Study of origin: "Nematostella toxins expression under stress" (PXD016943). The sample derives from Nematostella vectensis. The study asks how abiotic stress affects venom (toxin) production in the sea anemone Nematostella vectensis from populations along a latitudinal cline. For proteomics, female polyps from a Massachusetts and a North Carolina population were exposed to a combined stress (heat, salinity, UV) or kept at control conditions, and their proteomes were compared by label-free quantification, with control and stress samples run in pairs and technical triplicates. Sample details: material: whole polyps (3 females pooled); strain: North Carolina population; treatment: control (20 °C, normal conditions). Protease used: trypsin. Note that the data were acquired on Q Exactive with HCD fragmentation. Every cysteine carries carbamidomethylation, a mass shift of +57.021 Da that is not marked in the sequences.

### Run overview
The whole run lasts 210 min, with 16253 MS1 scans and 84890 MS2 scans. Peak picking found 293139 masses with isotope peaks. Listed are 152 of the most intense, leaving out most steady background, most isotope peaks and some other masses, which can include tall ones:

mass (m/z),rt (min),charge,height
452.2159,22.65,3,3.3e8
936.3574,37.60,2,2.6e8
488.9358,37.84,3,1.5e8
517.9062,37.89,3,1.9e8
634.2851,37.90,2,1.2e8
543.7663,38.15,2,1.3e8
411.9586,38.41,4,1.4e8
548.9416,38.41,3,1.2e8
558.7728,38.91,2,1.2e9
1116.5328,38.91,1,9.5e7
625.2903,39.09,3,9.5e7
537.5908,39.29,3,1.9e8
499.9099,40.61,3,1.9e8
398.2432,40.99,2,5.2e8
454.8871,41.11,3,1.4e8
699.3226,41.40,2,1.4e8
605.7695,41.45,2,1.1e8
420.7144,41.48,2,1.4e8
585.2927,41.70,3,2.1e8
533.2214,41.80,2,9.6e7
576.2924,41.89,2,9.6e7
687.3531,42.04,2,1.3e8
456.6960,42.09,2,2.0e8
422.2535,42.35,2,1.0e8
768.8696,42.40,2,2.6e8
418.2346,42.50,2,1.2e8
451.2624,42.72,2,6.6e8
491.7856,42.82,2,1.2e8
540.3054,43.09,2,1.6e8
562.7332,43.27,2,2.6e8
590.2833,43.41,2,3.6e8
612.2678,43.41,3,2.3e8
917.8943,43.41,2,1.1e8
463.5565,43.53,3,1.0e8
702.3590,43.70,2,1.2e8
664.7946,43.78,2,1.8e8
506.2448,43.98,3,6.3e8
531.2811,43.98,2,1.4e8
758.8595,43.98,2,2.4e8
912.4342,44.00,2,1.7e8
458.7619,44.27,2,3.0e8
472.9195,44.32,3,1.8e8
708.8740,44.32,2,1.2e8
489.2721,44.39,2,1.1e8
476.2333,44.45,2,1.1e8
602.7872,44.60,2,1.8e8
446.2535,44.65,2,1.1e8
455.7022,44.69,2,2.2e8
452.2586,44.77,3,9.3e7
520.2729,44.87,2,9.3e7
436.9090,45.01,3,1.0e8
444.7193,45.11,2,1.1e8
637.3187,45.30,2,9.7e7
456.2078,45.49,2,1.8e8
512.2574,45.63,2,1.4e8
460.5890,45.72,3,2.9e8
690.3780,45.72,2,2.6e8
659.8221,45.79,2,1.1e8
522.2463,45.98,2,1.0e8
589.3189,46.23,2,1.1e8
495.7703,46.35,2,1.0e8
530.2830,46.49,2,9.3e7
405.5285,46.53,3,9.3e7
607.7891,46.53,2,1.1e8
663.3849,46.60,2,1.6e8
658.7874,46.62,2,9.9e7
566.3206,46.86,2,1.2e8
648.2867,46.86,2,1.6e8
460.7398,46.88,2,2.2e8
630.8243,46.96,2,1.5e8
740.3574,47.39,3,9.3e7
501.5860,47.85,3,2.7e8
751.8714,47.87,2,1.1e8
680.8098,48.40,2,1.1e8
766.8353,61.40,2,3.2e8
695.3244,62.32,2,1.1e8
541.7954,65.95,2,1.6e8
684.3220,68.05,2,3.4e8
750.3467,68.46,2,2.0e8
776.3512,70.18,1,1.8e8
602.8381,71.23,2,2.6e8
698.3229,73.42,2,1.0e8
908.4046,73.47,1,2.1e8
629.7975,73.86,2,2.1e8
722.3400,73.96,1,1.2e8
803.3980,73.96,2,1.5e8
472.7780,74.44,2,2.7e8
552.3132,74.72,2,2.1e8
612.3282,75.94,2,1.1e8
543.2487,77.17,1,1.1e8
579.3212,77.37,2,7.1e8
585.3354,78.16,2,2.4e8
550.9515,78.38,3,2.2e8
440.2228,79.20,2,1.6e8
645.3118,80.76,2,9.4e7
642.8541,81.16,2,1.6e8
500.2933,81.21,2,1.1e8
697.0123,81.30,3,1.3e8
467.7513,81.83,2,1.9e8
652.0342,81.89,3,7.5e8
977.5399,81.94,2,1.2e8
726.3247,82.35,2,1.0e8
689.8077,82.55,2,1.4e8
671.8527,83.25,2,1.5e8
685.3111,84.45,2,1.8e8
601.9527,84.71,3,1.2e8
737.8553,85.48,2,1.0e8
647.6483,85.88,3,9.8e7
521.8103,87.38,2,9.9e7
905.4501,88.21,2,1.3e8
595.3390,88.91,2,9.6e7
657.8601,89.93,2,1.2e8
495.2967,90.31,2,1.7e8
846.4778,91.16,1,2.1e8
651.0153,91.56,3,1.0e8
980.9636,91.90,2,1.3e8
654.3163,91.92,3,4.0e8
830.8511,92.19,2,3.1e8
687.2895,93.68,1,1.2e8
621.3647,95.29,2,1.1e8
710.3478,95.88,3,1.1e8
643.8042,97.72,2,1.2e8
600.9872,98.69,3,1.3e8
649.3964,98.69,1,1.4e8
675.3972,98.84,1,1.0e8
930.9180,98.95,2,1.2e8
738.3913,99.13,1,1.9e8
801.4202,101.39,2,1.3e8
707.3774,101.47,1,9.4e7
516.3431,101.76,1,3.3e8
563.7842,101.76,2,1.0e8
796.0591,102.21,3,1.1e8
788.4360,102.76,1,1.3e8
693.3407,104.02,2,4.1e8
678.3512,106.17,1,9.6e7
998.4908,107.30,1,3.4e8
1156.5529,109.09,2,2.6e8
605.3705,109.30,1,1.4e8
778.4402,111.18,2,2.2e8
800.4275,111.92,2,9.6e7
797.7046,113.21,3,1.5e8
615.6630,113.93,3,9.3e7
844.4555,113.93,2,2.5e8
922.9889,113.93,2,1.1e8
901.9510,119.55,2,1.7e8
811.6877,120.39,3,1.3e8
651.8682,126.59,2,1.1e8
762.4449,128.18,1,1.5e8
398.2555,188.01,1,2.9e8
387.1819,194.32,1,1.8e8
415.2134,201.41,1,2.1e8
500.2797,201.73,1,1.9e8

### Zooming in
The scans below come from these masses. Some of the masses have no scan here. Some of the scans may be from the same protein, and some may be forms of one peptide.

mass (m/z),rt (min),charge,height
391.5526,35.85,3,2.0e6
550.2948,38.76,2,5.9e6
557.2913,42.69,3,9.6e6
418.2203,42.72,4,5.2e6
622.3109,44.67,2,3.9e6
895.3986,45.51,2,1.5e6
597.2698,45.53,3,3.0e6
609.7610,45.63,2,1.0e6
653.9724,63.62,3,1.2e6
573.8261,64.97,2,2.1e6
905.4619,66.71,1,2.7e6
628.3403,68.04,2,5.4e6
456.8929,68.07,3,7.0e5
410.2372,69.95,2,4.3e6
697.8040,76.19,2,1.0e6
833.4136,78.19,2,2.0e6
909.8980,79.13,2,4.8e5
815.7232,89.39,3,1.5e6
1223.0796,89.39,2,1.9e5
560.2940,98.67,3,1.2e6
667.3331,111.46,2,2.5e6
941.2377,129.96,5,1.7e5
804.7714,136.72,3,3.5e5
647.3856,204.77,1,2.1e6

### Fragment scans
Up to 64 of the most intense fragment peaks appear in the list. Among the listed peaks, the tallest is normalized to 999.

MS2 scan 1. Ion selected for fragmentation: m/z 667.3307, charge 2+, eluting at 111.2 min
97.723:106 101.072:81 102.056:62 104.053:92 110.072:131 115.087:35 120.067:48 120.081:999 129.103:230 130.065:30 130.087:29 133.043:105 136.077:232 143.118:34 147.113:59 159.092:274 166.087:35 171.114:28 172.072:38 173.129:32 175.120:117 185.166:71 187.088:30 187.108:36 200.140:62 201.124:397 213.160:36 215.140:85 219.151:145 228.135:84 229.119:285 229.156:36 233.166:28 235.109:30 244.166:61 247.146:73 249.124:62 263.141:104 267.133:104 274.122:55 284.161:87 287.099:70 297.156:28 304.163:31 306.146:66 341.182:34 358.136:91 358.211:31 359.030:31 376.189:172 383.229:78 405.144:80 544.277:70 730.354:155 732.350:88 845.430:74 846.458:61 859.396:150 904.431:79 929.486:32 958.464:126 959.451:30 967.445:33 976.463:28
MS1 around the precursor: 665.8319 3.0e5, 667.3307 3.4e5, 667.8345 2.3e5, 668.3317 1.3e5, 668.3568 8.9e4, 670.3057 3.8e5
Sequences that fit:
* DLFVEWADNPK (secure, 99%)
From: Cleavage and polyadenylation specificity factor subunit 2 (NEMVEDRAFT_v1g89357, A7RPX1)
Peak labels: 147.113 (y1+); 244.166 (y2+); 358.211 (y3+); 544.277 (y5+); 730.354 (y6+); 859.396 (y7+); 958.464 (y8+); 229.119 (b2+); 376.189 (b3+); 129.103 (y1-H2O+); 130.087 (y1-NH3+); 341.182 (y3-NH3+); 201.124 (a2+); 219.151 (FV-CO internal); 247.146 (FV internal); 102.056 (imm E); 120.081 (imm F); 159.092 (imm W)

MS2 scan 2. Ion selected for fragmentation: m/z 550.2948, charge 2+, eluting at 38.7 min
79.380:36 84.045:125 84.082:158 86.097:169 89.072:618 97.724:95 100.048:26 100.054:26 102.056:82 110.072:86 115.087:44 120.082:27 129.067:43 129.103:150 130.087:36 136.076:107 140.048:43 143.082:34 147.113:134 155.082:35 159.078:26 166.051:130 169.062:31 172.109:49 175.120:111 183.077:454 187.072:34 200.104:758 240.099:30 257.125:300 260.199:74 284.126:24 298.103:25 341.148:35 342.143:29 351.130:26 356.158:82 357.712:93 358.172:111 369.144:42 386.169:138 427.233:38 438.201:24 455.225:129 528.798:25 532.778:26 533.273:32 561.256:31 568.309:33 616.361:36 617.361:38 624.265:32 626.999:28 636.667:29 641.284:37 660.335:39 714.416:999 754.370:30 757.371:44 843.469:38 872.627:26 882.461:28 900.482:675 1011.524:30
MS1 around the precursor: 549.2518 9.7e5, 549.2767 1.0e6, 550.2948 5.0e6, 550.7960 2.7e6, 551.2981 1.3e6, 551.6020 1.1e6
Sequences that fit:
* AQGEPSGNVLK (secure, 99%)
From: UMOD/GP2/OIT3-like D8C domain-containing protein (NEMVEDRAFT_v1g242253, A7S1S9)
Peak labels: 147.113 (y1+); 260.199 (y2+); 617.361 (y6+); 714.416 (y7+); 357.712 (y7++); 900.482 (y9+); 200.104 (b2+); 257.125 (b3+); 386.169 (b4+); 129.103 (y1-H2O+); 130.087 (y1-NH3+); 183.077 (b2-NH3+); 240.099 (b3-NH3+); 369.144 (b4-NH3+); 172.109 (a2+); 358.172 (a4+); 159.078 (GE-CO internal); 169.062 (GE-H2O internal); 187.072 (GE internal); 284.126 (GEP internal); 356.158 (PSGN internal); 455.225 (PSGNV internal); 568.309 (PSGNVL internal); 84.045 (imm E-H2O); 84.082 (imm K-NH3); 86.097 (imm L/I); 102.056 (imm E)

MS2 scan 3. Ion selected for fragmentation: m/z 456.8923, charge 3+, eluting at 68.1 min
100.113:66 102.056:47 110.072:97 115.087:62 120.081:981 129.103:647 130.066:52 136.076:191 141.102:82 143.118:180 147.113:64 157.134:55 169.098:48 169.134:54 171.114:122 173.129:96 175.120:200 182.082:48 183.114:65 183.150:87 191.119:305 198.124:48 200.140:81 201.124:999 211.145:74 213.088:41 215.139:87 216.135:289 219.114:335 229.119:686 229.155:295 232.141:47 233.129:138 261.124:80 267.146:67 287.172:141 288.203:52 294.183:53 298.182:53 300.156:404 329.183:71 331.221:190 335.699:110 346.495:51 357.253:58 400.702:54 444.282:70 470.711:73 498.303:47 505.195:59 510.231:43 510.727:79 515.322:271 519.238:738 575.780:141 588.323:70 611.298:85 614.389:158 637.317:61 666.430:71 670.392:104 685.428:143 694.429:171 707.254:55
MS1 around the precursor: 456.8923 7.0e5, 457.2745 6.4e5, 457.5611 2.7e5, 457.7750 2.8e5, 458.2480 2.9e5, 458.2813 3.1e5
Sequences that fit:
* FAIPYEDSDRR (secure, 99%)
From: Nucleoredoxin (NEMVEDRAFT_v1g184789, A7S2B8)
Peak labels: 175.120 (y1+); 331.221 (y2+); 267.146 (y4++); 470.711 (y7++); 519.238 (y8++); 346.495 (y8+++); 575.780 (y9++); 611.298 (y10++); 219.114 (b2+); 510.231 (y8-H2O++); 510.727 (y8-NH3++); 191.119 (a2+); 505.195 (PYED internal); 707.254 (PYEDSD internal); 102.056 (imm E); 120.081 (imm F); 136.076 (imm Y)

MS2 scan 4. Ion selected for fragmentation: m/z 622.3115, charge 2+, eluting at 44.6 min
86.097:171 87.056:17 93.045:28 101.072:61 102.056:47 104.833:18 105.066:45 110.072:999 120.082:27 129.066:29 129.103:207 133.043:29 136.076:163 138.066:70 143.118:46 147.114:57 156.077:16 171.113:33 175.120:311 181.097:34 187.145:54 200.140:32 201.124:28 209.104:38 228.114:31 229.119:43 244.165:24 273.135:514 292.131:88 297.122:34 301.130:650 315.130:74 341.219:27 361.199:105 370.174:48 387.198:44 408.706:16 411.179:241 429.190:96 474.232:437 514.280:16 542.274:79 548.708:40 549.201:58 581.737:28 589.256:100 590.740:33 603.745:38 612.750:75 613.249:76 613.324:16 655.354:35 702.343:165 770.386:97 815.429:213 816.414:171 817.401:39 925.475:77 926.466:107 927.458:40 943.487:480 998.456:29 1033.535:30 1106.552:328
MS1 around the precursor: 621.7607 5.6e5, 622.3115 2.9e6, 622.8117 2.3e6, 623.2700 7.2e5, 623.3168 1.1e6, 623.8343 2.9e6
Sequences that fit:
* HYQILDSPDR (secure, 99%)
From: UMOD/GP2/OIT3-like D8C domain-containing protein (NEMVEDRAFT_v1g242253, A7S1S9)
Peak labels: 175.120 (y1+); 387.198 (y3+); 474.232 (y4+); 589.256 (y5+); 702.343 (y6+); 815.429 (y7+); 943.487 (y8+); 1106.552 (y9+); 301.130 (b2+); 429.190 (b3+); 542.274 (b4+); 655.354 (b5+); 770.386 (b6+); 370.174 (y3-NH3+); 925.475 (y8-H2O+); 926.466 (y8-NH3+); 411.179 (b3-H2O+); 273.135 (a2+); 514.280 (a4+); 201.124 (LD-CO internal); 229.119 (LD internal); 292.131 (YQ internal); 86.097 (imm L/I); 101.072 (imm Q); 110.072 (imm H); 136.076 (imm Y)

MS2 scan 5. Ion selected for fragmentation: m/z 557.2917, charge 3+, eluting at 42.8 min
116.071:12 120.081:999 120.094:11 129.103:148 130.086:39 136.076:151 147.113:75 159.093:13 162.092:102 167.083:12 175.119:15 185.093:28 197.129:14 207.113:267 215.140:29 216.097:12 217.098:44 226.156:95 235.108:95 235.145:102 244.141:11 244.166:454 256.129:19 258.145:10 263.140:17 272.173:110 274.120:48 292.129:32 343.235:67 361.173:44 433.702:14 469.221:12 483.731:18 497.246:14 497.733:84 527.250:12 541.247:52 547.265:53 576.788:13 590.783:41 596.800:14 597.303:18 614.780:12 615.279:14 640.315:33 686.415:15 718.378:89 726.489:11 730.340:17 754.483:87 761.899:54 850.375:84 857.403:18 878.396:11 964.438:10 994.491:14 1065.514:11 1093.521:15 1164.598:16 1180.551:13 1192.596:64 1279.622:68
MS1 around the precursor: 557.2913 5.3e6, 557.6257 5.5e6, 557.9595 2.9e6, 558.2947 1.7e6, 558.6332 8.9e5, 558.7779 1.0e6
Sequences that fit:
* FSGAAGDRMPTHVVPK (probable, 90%)
From: UMOD/GP2/OIT3-like D8C domain-containing protein (NEMVEDRAFT_v1g242253, A7S1S9)
Peak labels: 147.113 (y1+); 244.166 (y2+); 343.235 (y3+); 718.378 (y14++); 761.899 (y15++); 235.108 (b2+); 292.129 (b3+); 614.780 (b12++); 129.103 (y1-H2O+); 130.086 (y1-NH3+); 226.156 (y2-H2O+); 217.098 (b2-H2O+); 274.120 (b3-H2O+); 207.113 (a2+); 197.129 (VP internal); 216.097 (SGA internal); 120.081 (imm F); 615.279 (b12++ iso1)

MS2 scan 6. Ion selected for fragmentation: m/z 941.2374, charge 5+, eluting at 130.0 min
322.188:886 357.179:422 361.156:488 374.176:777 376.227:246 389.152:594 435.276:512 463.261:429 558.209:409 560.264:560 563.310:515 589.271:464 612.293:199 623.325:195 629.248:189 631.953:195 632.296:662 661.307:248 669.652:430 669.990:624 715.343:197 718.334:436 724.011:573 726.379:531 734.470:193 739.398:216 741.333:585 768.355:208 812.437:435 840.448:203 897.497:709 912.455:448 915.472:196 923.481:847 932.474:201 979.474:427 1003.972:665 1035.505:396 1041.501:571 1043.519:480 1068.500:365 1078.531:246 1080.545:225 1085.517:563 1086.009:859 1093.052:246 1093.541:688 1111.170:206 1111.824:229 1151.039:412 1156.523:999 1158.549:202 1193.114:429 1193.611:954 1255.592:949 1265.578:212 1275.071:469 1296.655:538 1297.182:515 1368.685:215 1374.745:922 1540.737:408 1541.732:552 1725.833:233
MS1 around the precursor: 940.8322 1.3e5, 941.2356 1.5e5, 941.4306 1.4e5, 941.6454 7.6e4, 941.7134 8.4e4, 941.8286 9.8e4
Sequences that fit: none found

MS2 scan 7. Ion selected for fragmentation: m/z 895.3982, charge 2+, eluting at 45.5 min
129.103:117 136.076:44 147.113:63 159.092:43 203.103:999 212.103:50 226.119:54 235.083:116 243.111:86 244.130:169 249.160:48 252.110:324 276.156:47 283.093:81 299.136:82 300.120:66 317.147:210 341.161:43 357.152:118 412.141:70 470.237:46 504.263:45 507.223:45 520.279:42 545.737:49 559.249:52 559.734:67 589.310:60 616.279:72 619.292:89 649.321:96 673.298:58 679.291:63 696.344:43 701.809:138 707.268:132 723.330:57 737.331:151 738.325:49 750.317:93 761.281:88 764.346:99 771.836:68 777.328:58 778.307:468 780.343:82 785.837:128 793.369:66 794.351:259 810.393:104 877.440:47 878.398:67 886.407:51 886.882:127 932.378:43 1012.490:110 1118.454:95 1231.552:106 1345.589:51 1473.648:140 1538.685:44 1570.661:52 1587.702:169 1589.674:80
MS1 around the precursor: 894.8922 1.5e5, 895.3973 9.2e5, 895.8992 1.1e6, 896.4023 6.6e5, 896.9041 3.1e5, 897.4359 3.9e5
Sequences that fit:
* NHCGTHAPGWLNGANPS (secure, 99%)
From: UMOD/GP2/OIT3-like D8C domain-containing protein (NEMVEDRAFT_v1g242253, A7S1S9)
Peak labels: 203.103 (y2+); 317.147 (y3+); 559.249 (y6+); 1012.490 (y10+); 1538.685 (y15+); 252.110 (b2+); 412.141 (b3+); 707.268 (b6+); 778.307 (b7+); 932.378 (b9+); 1118.454 (b10+); 559.734 (b10++); 1231.552 (b11+); 616.279 (b11++); 1345.589 (b12+); 673.298 (b12++); 701.809 (b13++); 1473.648 (b14+); 737.331 (b14++); 1587.702 (b15+); 794.351 (b15++); 299.136 (y3-H2O+); 300.120 (y3-NH3+); 235.083 (b2-NH3+); 761.281 (b7-NH3+); 1570.661 (b15-NH3+); 785.837 (b15-NH3++); 750.317 (a7+); 886.882 (precursor-NH3++); 212.103 (NP internal); 226.119 (APG internal); 243.111 (NGA internal); 341.161 (PGW internal); 357.152 (NGAN internal); 159.092 (imm W)

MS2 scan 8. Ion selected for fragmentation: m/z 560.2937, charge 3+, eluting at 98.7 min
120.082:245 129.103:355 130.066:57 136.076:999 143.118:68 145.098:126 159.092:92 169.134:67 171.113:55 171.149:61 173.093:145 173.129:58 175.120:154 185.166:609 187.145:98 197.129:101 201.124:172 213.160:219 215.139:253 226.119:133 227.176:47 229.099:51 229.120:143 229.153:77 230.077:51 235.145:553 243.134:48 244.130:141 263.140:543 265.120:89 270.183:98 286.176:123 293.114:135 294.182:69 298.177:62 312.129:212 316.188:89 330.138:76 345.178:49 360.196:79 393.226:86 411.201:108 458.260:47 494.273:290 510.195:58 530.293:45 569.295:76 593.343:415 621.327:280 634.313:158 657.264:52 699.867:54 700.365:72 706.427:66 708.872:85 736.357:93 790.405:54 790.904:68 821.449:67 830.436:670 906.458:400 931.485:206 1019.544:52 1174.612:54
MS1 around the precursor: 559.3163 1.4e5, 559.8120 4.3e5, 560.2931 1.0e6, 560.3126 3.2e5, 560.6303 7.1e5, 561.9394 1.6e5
Sequences that fit:
* VYELDKTPVCWLR (secure, 99%)
From: a variant or close relative of UMOD/GP2/OIT3-like D8C domain-containing protein (NEMVEDRAFT_v1g242253, A7S1S9)
Peak labels: 175.120 (y1+); 634.313 (y4+); 830.436 (y6+); 931.485 (y7+); 530.293 (y8++); 1174.612 (y9+); 708.872 (y11++); 790.405 (y12++); 263.140 (b2+); 699.867 (y11-H2O++); 235.145 (a2+); 298.177 (TPV internal); 345.178 (DKT internal); 458.260 (LDKT internal); 136.076 (imm Y); 159.092 (imm W); 700.365 (y11-H2O++ iso1); 790.904 (y12++ iso1)

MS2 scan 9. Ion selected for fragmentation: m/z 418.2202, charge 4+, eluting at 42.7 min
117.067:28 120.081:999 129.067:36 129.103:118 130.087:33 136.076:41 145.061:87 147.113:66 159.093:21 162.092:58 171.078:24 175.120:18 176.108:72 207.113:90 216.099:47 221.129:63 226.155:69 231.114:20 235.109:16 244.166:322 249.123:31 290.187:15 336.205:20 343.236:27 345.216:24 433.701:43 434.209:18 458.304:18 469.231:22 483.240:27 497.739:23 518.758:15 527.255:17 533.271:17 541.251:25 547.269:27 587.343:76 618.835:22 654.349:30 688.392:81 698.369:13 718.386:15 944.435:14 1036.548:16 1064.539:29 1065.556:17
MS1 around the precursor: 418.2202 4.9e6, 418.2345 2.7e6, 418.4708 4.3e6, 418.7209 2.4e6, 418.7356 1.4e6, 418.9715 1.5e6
The same neutral mass as scan 5, at another charge and at about the same time. Shared peaks include that scan's b2+, y1+, y2+, y3+ and y14++.
Sequences that fit:
* FSGAAGDRMPTHVVPK (probable, 90%)
From: UMOD/GP2/OIT3-like D8C domain-containing protein (NEMVEDRAFT_v1g242253, A7S1S9)
Peak labels: 147.113 (y1+); 244.166 (y2+); 343.236 (y3+); 290.187 (y5++); 618.835 (y11++); 654.349 (y12++); 718.386 (y14++); 235.109 (b2+); 434.209 (b5+); 129.103 (y1-H2O+); 130.087 (y1-NH3+); 226.155 (y2-H2O+); 207.113 (a2+); 117.067 (SG-CO internal); 129.067 (GA internal); 145.061 (SG internal); 216.099 (SGA internal); 336.205 (HVV internal); 120.081 (imm F)
Likely co-fragmented peptide: FTEITPK (2+, m/z 418.23): 249.123 (b2+); 345.216 (y3+); 458.304 (y4+); 587.343 (y5+); 688.392 (y6+)

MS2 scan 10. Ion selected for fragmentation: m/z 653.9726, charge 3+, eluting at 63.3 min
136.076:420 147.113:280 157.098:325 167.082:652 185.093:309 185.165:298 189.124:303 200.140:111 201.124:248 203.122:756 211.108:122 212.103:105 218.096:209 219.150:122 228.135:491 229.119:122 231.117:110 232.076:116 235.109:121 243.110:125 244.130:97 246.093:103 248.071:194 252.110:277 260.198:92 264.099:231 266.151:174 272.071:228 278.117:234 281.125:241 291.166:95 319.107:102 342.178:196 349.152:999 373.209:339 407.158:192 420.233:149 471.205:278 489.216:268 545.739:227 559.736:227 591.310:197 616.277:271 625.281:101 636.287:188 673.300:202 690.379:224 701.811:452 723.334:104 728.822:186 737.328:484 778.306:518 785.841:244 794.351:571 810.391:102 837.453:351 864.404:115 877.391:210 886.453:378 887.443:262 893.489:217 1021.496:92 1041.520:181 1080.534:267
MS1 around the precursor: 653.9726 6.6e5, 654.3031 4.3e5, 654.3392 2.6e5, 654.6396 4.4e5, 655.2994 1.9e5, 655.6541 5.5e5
Compared with scan 7, the neutral mass is about 170.11 Da heavier. Shared peaks include scan 7's b2+, b7+, b10++, b11++, b12++, b13++, b14++ and b15++. Moved by the same mass: that scan's y2+ to 373.209 (y4+ here).
Sequences that fit:
* NHCGTHAPGWLNGANPSVA (secure, 99%)
From: UMOD/GP2/OIT3-like D8C domain-containing protein (NEMVEDRAFT_v1g242253, A7S1S9)
Peak labels: 189.124 (y2+); 373.209 (y4+); 252.110 (b2+); 778.306 (b7+); 559.736 (b10++); 616.277 (b11++); 673.300 (b12++); 701.811 (b13++); 737.328 (b14++); 794.351 (b15++); 728.822 (b14-NH3++); 785.841 (b15-NH3++); 877.391 (b17-H2O++); 243.110 (NGA internal); 319.107 (CGT internal)

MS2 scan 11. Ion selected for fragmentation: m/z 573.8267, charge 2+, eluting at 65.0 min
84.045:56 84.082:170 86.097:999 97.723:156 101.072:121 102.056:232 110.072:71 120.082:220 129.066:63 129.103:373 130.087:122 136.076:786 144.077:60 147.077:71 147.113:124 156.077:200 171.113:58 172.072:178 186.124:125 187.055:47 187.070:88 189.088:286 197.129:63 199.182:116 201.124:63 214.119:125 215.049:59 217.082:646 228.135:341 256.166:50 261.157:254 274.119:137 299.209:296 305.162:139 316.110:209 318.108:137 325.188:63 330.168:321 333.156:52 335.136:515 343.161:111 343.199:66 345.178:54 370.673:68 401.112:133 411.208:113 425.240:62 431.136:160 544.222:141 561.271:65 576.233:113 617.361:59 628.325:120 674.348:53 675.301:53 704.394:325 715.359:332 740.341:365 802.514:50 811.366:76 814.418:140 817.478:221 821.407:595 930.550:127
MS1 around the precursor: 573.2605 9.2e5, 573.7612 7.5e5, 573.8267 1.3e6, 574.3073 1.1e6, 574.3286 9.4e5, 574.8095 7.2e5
Sequences that fit:
* SEIISGSLVNK (secure, 99%)
From: Nucleoredoxin (NEMVEDRAFT_v1g184789, A7S2B8)
Peak labels: 147.113 (y1+); 261.157 (y2+); 617.361 (y6+); 704.394 (y7+); 817.478 (y8+); 930.550 (y9+); 217.082 (b2+); 330.168 (b3+); 129.103 (y1-H2O+); 130.087 (y1-NH3+); 343.199 (y3-NH3+); 425.240 (b4-H2O+); 189.088 (a2+); 345.178 (ISGS internal); 84.045 (imm E-H2O); 84.082 (imm K-NH3); 86.097 (imm L/I); 102.056 (imm E)

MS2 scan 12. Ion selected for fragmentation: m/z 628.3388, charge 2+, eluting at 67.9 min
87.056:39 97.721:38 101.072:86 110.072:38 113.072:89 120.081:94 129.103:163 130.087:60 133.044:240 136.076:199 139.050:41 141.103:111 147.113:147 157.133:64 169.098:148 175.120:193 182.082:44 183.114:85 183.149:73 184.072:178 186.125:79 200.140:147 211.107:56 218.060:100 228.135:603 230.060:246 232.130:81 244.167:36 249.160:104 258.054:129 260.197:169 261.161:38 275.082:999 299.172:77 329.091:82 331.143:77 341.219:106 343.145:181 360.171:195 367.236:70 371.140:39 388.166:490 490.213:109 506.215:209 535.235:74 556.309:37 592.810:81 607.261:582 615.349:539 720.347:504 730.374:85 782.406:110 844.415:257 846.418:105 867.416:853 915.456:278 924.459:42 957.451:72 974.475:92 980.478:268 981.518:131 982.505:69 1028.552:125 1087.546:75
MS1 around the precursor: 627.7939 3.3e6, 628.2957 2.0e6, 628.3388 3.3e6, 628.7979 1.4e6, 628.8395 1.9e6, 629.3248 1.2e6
Sequences that fit:
* APLQENDIDLK (probable, 90%)
From: Anoctamin (NEMVEDRAFT_v1g159852, A7RKU7)
Peak labels: 147.113 (y1+); 260.197 (y2+); 846.418 (y7+); 974.475 (y8+); 1087.546 (y9+); 592.810 (y10++); 169.098 (b2+); 129.103 (y1-H2O+); 130.087 (y1-NH3+); 957.451 (y8-NH3+); 141.103 (a2+); 87.056 (imm N); 101.072 (imm Q)

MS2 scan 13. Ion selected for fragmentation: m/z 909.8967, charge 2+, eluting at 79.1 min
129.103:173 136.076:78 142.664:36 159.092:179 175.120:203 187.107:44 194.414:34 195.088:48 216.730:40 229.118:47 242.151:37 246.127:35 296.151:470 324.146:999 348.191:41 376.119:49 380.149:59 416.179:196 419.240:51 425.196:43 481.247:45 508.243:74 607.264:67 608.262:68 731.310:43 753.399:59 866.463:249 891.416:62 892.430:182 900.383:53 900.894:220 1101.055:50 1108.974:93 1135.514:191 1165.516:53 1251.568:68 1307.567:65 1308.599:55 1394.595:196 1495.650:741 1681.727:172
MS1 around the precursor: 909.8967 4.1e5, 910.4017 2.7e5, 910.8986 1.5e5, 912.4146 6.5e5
Sequences that fit:
* HWTSGDCQWNQMIR (secure, 99%)
From: UMOD/GP2/OIT3-like D8C domain-containing protein (NEMVEDRAFT_v1g242253, A7S1S9)
Peak labels: 175.120 (y1+); 419.240 (y3+); 1135.514 (y8+); 1307.567 (y10+); 1394.595 (y11+); 1495.650 (y12+); 1681.727 (y13+); 324.146 (b2+); 425.196 (b3+); 296.151 (a2+); 900.894 (precursor-H2O++); 159.092 (imm W)

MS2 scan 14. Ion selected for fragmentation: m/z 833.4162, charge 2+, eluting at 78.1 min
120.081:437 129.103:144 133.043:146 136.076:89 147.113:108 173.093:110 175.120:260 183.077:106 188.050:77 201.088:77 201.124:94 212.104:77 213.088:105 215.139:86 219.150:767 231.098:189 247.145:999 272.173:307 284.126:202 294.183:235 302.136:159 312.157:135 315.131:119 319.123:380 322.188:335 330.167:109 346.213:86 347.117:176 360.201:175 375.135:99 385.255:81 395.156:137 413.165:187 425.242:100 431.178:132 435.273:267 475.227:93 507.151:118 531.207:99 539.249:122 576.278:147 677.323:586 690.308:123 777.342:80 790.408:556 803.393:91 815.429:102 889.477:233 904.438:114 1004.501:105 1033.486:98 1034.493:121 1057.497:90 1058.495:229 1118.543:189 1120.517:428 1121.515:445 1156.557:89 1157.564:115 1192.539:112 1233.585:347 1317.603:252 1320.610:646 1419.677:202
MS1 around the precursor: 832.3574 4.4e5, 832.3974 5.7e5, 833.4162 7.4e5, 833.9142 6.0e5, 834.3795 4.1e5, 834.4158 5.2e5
Sequences that fit:
* VFVSDNDVITTDNAR (secure, 99%)
From: Nucleoredoxin (NEMVEDRAFT_v1g184789, A7S2B8)
Peak labels: 175.120 (y1+); 360.201 (y3+); 475.227 (y4+); 576.278 (y5+); 677.323 (y6+); 790.408 (y7+); 889.477 (y8+); 1004.501 (y9+); 1118.543 (y10+); 1233.585 (y11+); 1320.610 (y12+); 1419.677 (y13+); 247.145 (b2+); 346.213 (b3+); 777.342 (b7+); 219.150 (a2+); 215.139 (IT internal); 284.126 (VSD-H2O internal); 302.136 (VSD internal); 120.081 (imm F)

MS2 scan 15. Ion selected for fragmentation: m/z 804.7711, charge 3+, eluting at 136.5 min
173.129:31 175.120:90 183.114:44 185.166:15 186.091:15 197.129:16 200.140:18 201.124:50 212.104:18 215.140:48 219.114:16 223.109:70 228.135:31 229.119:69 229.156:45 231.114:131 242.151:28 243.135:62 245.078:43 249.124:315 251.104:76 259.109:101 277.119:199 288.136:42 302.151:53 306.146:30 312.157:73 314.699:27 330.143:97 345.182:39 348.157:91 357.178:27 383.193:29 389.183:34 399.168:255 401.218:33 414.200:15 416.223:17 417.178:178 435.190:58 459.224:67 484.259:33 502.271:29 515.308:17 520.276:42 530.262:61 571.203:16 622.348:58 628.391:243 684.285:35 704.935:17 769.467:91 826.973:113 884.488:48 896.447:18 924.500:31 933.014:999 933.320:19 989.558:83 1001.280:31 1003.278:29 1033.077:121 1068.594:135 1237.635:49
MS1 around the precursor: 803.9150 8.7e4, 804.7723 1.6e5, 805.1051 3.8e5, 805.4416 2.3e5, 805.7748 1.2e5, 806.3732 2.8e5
Sequences that fit:
* EFASLPDDENILVILDIPSRR (secure, 99%)
From: Nucleoredoxin (NEMVEDRAFT_v1g184789, A7S2B8)
Peak labels: 175.120 (y1+); 515.308 (y4+); 628.391 (y5+); 314.699 (y5++); 704.935 (y12++); 769.467 (y13++); 826.973 (y14++); 884.488 (y15++); 933.014 (y16++); 989.558 (y17++); 1033.077 (y18++); 1068.594 (y19++); 277.119 (b2+); 348.157 (b3+); 435.190 (b4+); 924.500 (y16-NH3++); 259.109 (b2-H2O+); 330.143 (b3-H2O+); 417.178 (b4-H2O+); 530.262 (b5-H2O+); 249.124 (a2+); 173.129 (SL-CO internal); 183.114 (SL-H2O internal); 200.140 (NI-CO internal); 201.124 (SL internal); 219.114 (FA internal); 228.135 (NI internal); 229.119 (LD internal); 245.078 (DE internal); 288.136 (FAS-H2O internal); 306.146 (FAS internal); 357.178 (ENI internal); 571.203 (PDDEN internal); 684.285 (PDDENI internal)

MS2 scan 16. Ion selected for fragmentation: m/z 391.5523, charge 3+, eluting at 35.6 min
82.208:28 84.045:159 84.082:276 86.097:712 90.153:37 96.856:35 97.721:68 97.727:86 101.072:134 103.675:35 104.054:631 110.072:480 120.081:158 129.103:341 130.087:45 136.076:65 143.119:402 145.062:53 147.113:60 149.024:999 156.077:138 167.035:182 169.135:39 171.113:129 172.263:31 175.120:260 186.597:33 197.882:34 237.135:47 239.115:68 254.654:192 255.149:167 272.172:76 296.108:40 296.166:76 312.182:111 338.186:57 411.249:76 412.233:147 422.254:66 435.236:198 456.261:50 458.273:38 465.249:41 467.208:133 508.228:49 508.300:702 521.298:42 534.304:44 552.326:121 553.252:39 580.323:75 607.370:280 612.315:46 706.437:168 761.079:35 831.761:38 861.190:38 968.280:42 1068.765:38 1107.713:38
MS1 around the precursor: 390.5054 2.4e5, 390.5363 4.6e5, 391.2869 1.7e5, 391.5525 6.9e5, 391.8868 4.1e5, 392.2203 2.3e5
Sequences that fit:
* MPTHVVPVHR (secure, 99%)
From: a variant or close relative of UMOD/GP2/OIT3-like D8C domain-containing protein (NEMVEDRAFT_v1g242253, A7S1S9)
Peak labels: 175.120 (y1+); 312.182 (y2+); 411.249 (y3+); 508.300 (y4+); 254.654 (y4++); 607.370 (y5+); 706.437 (y6+); 422.254 (y7++); 521.298 (y9++); 467.208 (b4+); 338.186 (THV internal); 435.236 (PTHV internal); 534.304 (PTHVV internal); 104.054 (imm M); 110.072 (imm H)

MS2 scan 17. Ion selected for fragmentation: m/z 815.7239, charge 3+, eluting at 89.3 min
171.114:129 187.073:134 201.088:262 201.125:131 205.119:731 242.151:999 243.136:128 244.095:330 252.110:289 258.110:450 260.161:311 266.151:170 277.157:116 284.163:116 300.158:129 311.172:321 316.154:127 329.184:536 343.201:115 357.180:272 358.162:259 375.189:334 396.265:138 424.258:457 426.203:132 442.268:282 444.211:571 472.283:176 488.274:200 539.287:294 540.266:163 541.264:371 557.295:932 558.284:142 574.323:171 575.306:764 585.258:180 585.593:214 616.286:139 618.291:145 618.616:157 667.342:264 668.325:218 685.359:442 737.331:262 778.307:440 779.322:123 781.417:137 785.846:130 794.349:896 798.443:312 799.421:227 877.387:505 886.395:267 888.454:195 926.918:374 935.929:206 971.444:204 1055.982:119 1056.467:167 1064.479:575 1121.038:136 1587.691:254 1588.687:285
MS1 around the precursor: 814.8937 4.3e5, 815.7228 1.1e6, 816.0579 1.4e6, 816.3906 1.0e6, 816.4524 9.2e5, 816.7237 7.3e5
Compared with scan 10, this peptide measures about 485.25 Da heavier. Recurring here: scan 10's b2+, b7+, b14++ and b15++.
Sequences that fit:
* NHCGTHAPGWLNGANPSVAEGIVS (probable, 90%)
From: UMOD/GP2/OIT3-like D8C domain-containing protein (NEMVEDRAFT_v1g242253, A7S1S9)
Peak labels: 205.119 (y2+); 575.306 (y6+); 252.110 (b2+); 778.307 (b7+); 737.331 (b14++); 1587.691 (b15+); 794.349 (b15++); 886.395 (b17++); 935.929 (b18++); 971.444 (b19++); 1064.479 (b21++); 557.295 (y6-H2O+); 785.846 (b15-NH3++); 877.387 (b17-H2O++); 926.918 (b18-H2O++); 258.110 (AEG internal); 266.151 (PSV-H2O internal); 284.163 (PSV internal); 300.158 (VAE internal); 357.180 (VAEG internal); 541.264 (PSVAEG internal); 1588.687 (b15+ iso1)

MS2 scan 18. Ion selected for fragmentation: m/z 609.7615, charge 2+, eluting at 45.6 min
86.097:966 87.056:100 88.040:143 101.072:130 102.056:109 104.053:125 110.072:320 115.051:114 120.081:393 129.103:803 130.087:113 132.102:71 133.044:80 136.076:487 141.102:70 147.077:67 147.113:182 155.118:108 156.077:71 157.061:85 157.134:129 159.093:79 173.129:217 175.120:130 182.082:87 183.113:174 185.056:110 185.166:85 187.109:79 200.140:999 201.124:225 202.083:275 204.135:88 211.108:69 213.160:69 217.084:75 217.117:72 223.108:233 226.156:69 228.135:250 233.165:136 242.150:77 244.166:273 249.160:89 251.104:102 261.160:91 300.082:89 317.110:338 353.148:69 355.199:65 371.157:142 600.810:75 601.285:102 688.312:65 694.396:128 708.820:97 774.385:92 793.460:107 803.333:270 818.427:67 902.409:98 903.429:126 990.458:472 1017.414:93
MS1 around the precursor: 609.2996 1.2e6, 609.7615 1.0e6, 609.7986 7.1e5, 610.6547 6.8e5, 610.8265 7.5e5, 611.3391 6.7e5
Sequences that fit:
* SNDVDSGHSGML (secure, 99%)
From: Anoctamin (NEMVEDRAFT_v1g159852, A7RKU7)
Peak labels: 132.102 (y1+); 688.312 (y7+); 803.333 (y8+); 902.409 (y9+); 202.083 (b2+); 317.110 (b3+); 185.056 (b2-NH3+); 300.082 (b3-NH3+); 86.097 (imm L/I); 87.056 (imm N); 88.040 (imm D); 104.053 (imm M); 110.072 (imm H)

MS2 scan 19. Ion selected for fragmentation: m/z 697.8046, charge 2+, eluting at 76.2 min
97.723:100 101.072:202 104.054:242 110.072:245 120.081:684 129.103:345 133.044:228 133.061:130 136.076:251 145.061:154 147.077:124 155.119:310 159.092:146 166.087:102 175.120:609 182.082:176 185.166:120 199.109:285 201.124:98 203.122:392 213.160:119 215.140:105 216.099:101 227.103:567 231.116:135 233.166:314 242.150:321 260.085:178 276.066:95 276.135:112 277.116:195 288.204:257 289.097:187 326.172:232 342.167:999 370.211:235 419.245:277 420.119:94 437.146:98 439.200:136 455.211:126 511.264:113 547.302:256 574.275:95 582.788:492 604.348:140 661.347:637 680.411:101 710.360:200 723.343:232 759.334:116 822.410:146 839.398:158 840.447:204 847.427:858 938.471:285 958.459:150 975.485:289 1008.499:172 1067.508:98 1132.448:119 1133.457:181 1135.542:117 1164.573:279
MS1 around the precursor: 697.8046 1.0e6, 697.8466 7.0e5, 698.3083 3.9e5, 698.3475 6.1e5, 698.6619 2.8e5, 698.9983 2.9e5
Sequences that fit:
* SGDCQWNQMIR (secure, 99%)
From: UMOD/GP2/OIT3-like D8C domain-containing protein (NEMVEDRAFT_v1g242253, A7S1S9)
Peak labels: 175.120 (y1+); 288.204 (y2+); 419.245 (y3+); 547.302 (y4+); 661.347 (y5+); 847.427 (y6+); 975.485 (y7+); 145.061 (b2+); 260.085 (b3+); 420.119 (b4+); 958.459 (y7-NH3+); 101.072 (imm Q); 104.054 (imm M); 133.044 (imm C(cam)); 159.092 (imm W)

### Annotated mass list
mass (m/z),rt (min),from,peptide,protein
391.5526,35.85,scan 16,MPTHVVPVHR,a variant or close relative of UMOD/GP2/OIT3-like D8C domain-containing protein (A7S1S9)
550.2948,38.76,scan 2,AQGEPSGNVLK,UMOD/GP2/OIT3-like D8C domain-containing protein (A7S1S9)
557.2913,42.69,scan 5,FSGAAGDRMPTHVVPK,UMOD/GP2/OIT3-like D8C domain-containing protein (A7S1S9)
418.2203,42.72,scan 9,FSGAAGDRMPTHVVPK,UMOD/GP2/OIT3-like D8C domain-containing protein (A7S1S9)
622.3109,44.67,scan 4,HYQILDSPDR,UMOD/GP2/OIT3-like D8C domain-containing protein (A7S1S9)
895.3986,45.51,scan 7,NHCGTHAPGWLNGANPS,UMOD/GP2/OIT3-like D8C domain-containing protein (A7S1S9)
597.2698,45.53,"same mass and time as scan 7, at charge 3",NHCGTHAPGWLNGANPS,UMOD/GP2/OIT3-like D8C domain-containing protein (A7S1S9)
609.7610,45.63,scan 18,SNDVDSGHSGML,Anoctamin (A7RKU7)
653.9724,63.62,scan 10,NHCGTHAPGWLNGANPSVA,UMOD/GP2/OIT3-like D8C domain-containing protein (A7S1S9)
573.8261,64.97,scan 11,SEIISGSLVNK,Nucleoredoxin (A7S2B8)
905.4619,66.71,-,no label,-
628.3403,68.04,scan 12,APLQENDIDLK,Anoctamin (A7RKU7)
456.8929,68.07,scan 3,FAIPYEDSDRR,Nucleoredoxin (A7S2B8)
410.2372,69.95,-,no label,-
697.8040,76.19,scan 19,SGDCQWNQMIR,UMOD/GP2/OIT3-like D8C domain-containing protein (A7S1S9)
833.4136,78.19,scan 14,VFVSDNDVITTDNAR,Nucleoredoxin (A7S2B8)
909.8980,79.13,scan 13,HWTSGDCQWNQMIR,UMOD/GP2/OIT3-like D8C domain-containing protein (A7S1S9)
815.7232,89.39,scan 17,NHCGTHAPGWLNGANPSVAEGIVS,UMOD/GP2/OIT3-like D8C domain-containing protein (A7S1S9)
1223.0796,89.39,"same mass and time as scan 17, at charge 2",NHCGTHAPGWLNGANPSVAEGIVS,UMOD/GP2/OIT3-like D8C domain-containing protein (A7S1S9)
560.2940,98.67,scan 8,VYELDKTPVCWLR,a variant or close relative of UMOD/GP2/OIT3-like D8C domain-containing protein (A7S1S9)
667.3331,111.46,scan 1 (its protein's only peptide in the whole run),DLFVEWADNPK,Cleavage and polyadenylation specificity factor subunit 2 (A7RPX1) (rests on one peptide)
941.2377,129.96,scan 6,no label,-
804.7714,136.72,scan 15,EFASLPDDENILVILDIPSRR,Nucleoredoxin (A7S2B8)
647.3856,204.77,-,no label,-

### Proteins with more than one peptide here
- Scans 2, 4, 5, 7, 8, 9, 10, 13, 16, 17 and 19: 10 peptides of UMOD/GP2/OIT3-like D8C domain-containing protein (NEMVEDRAFT_v1g242253, A7S1S9) or of its close relatives.
- Scans 3, 11, 14 and 15: 4 peptides of Nucleoredoxin (NEMVEDRAFT_v1g184789, A7S2B8). These scans cover residues 151-161, 233-243 and 363-398 of its 415 residues.
- Scans 12 and 18: 2 peptides of Anoctamin (NEMVEDRAFT_v1g159852, A7RKU7). These scans cover residues 106-116 and 842-853 of its 853 residues.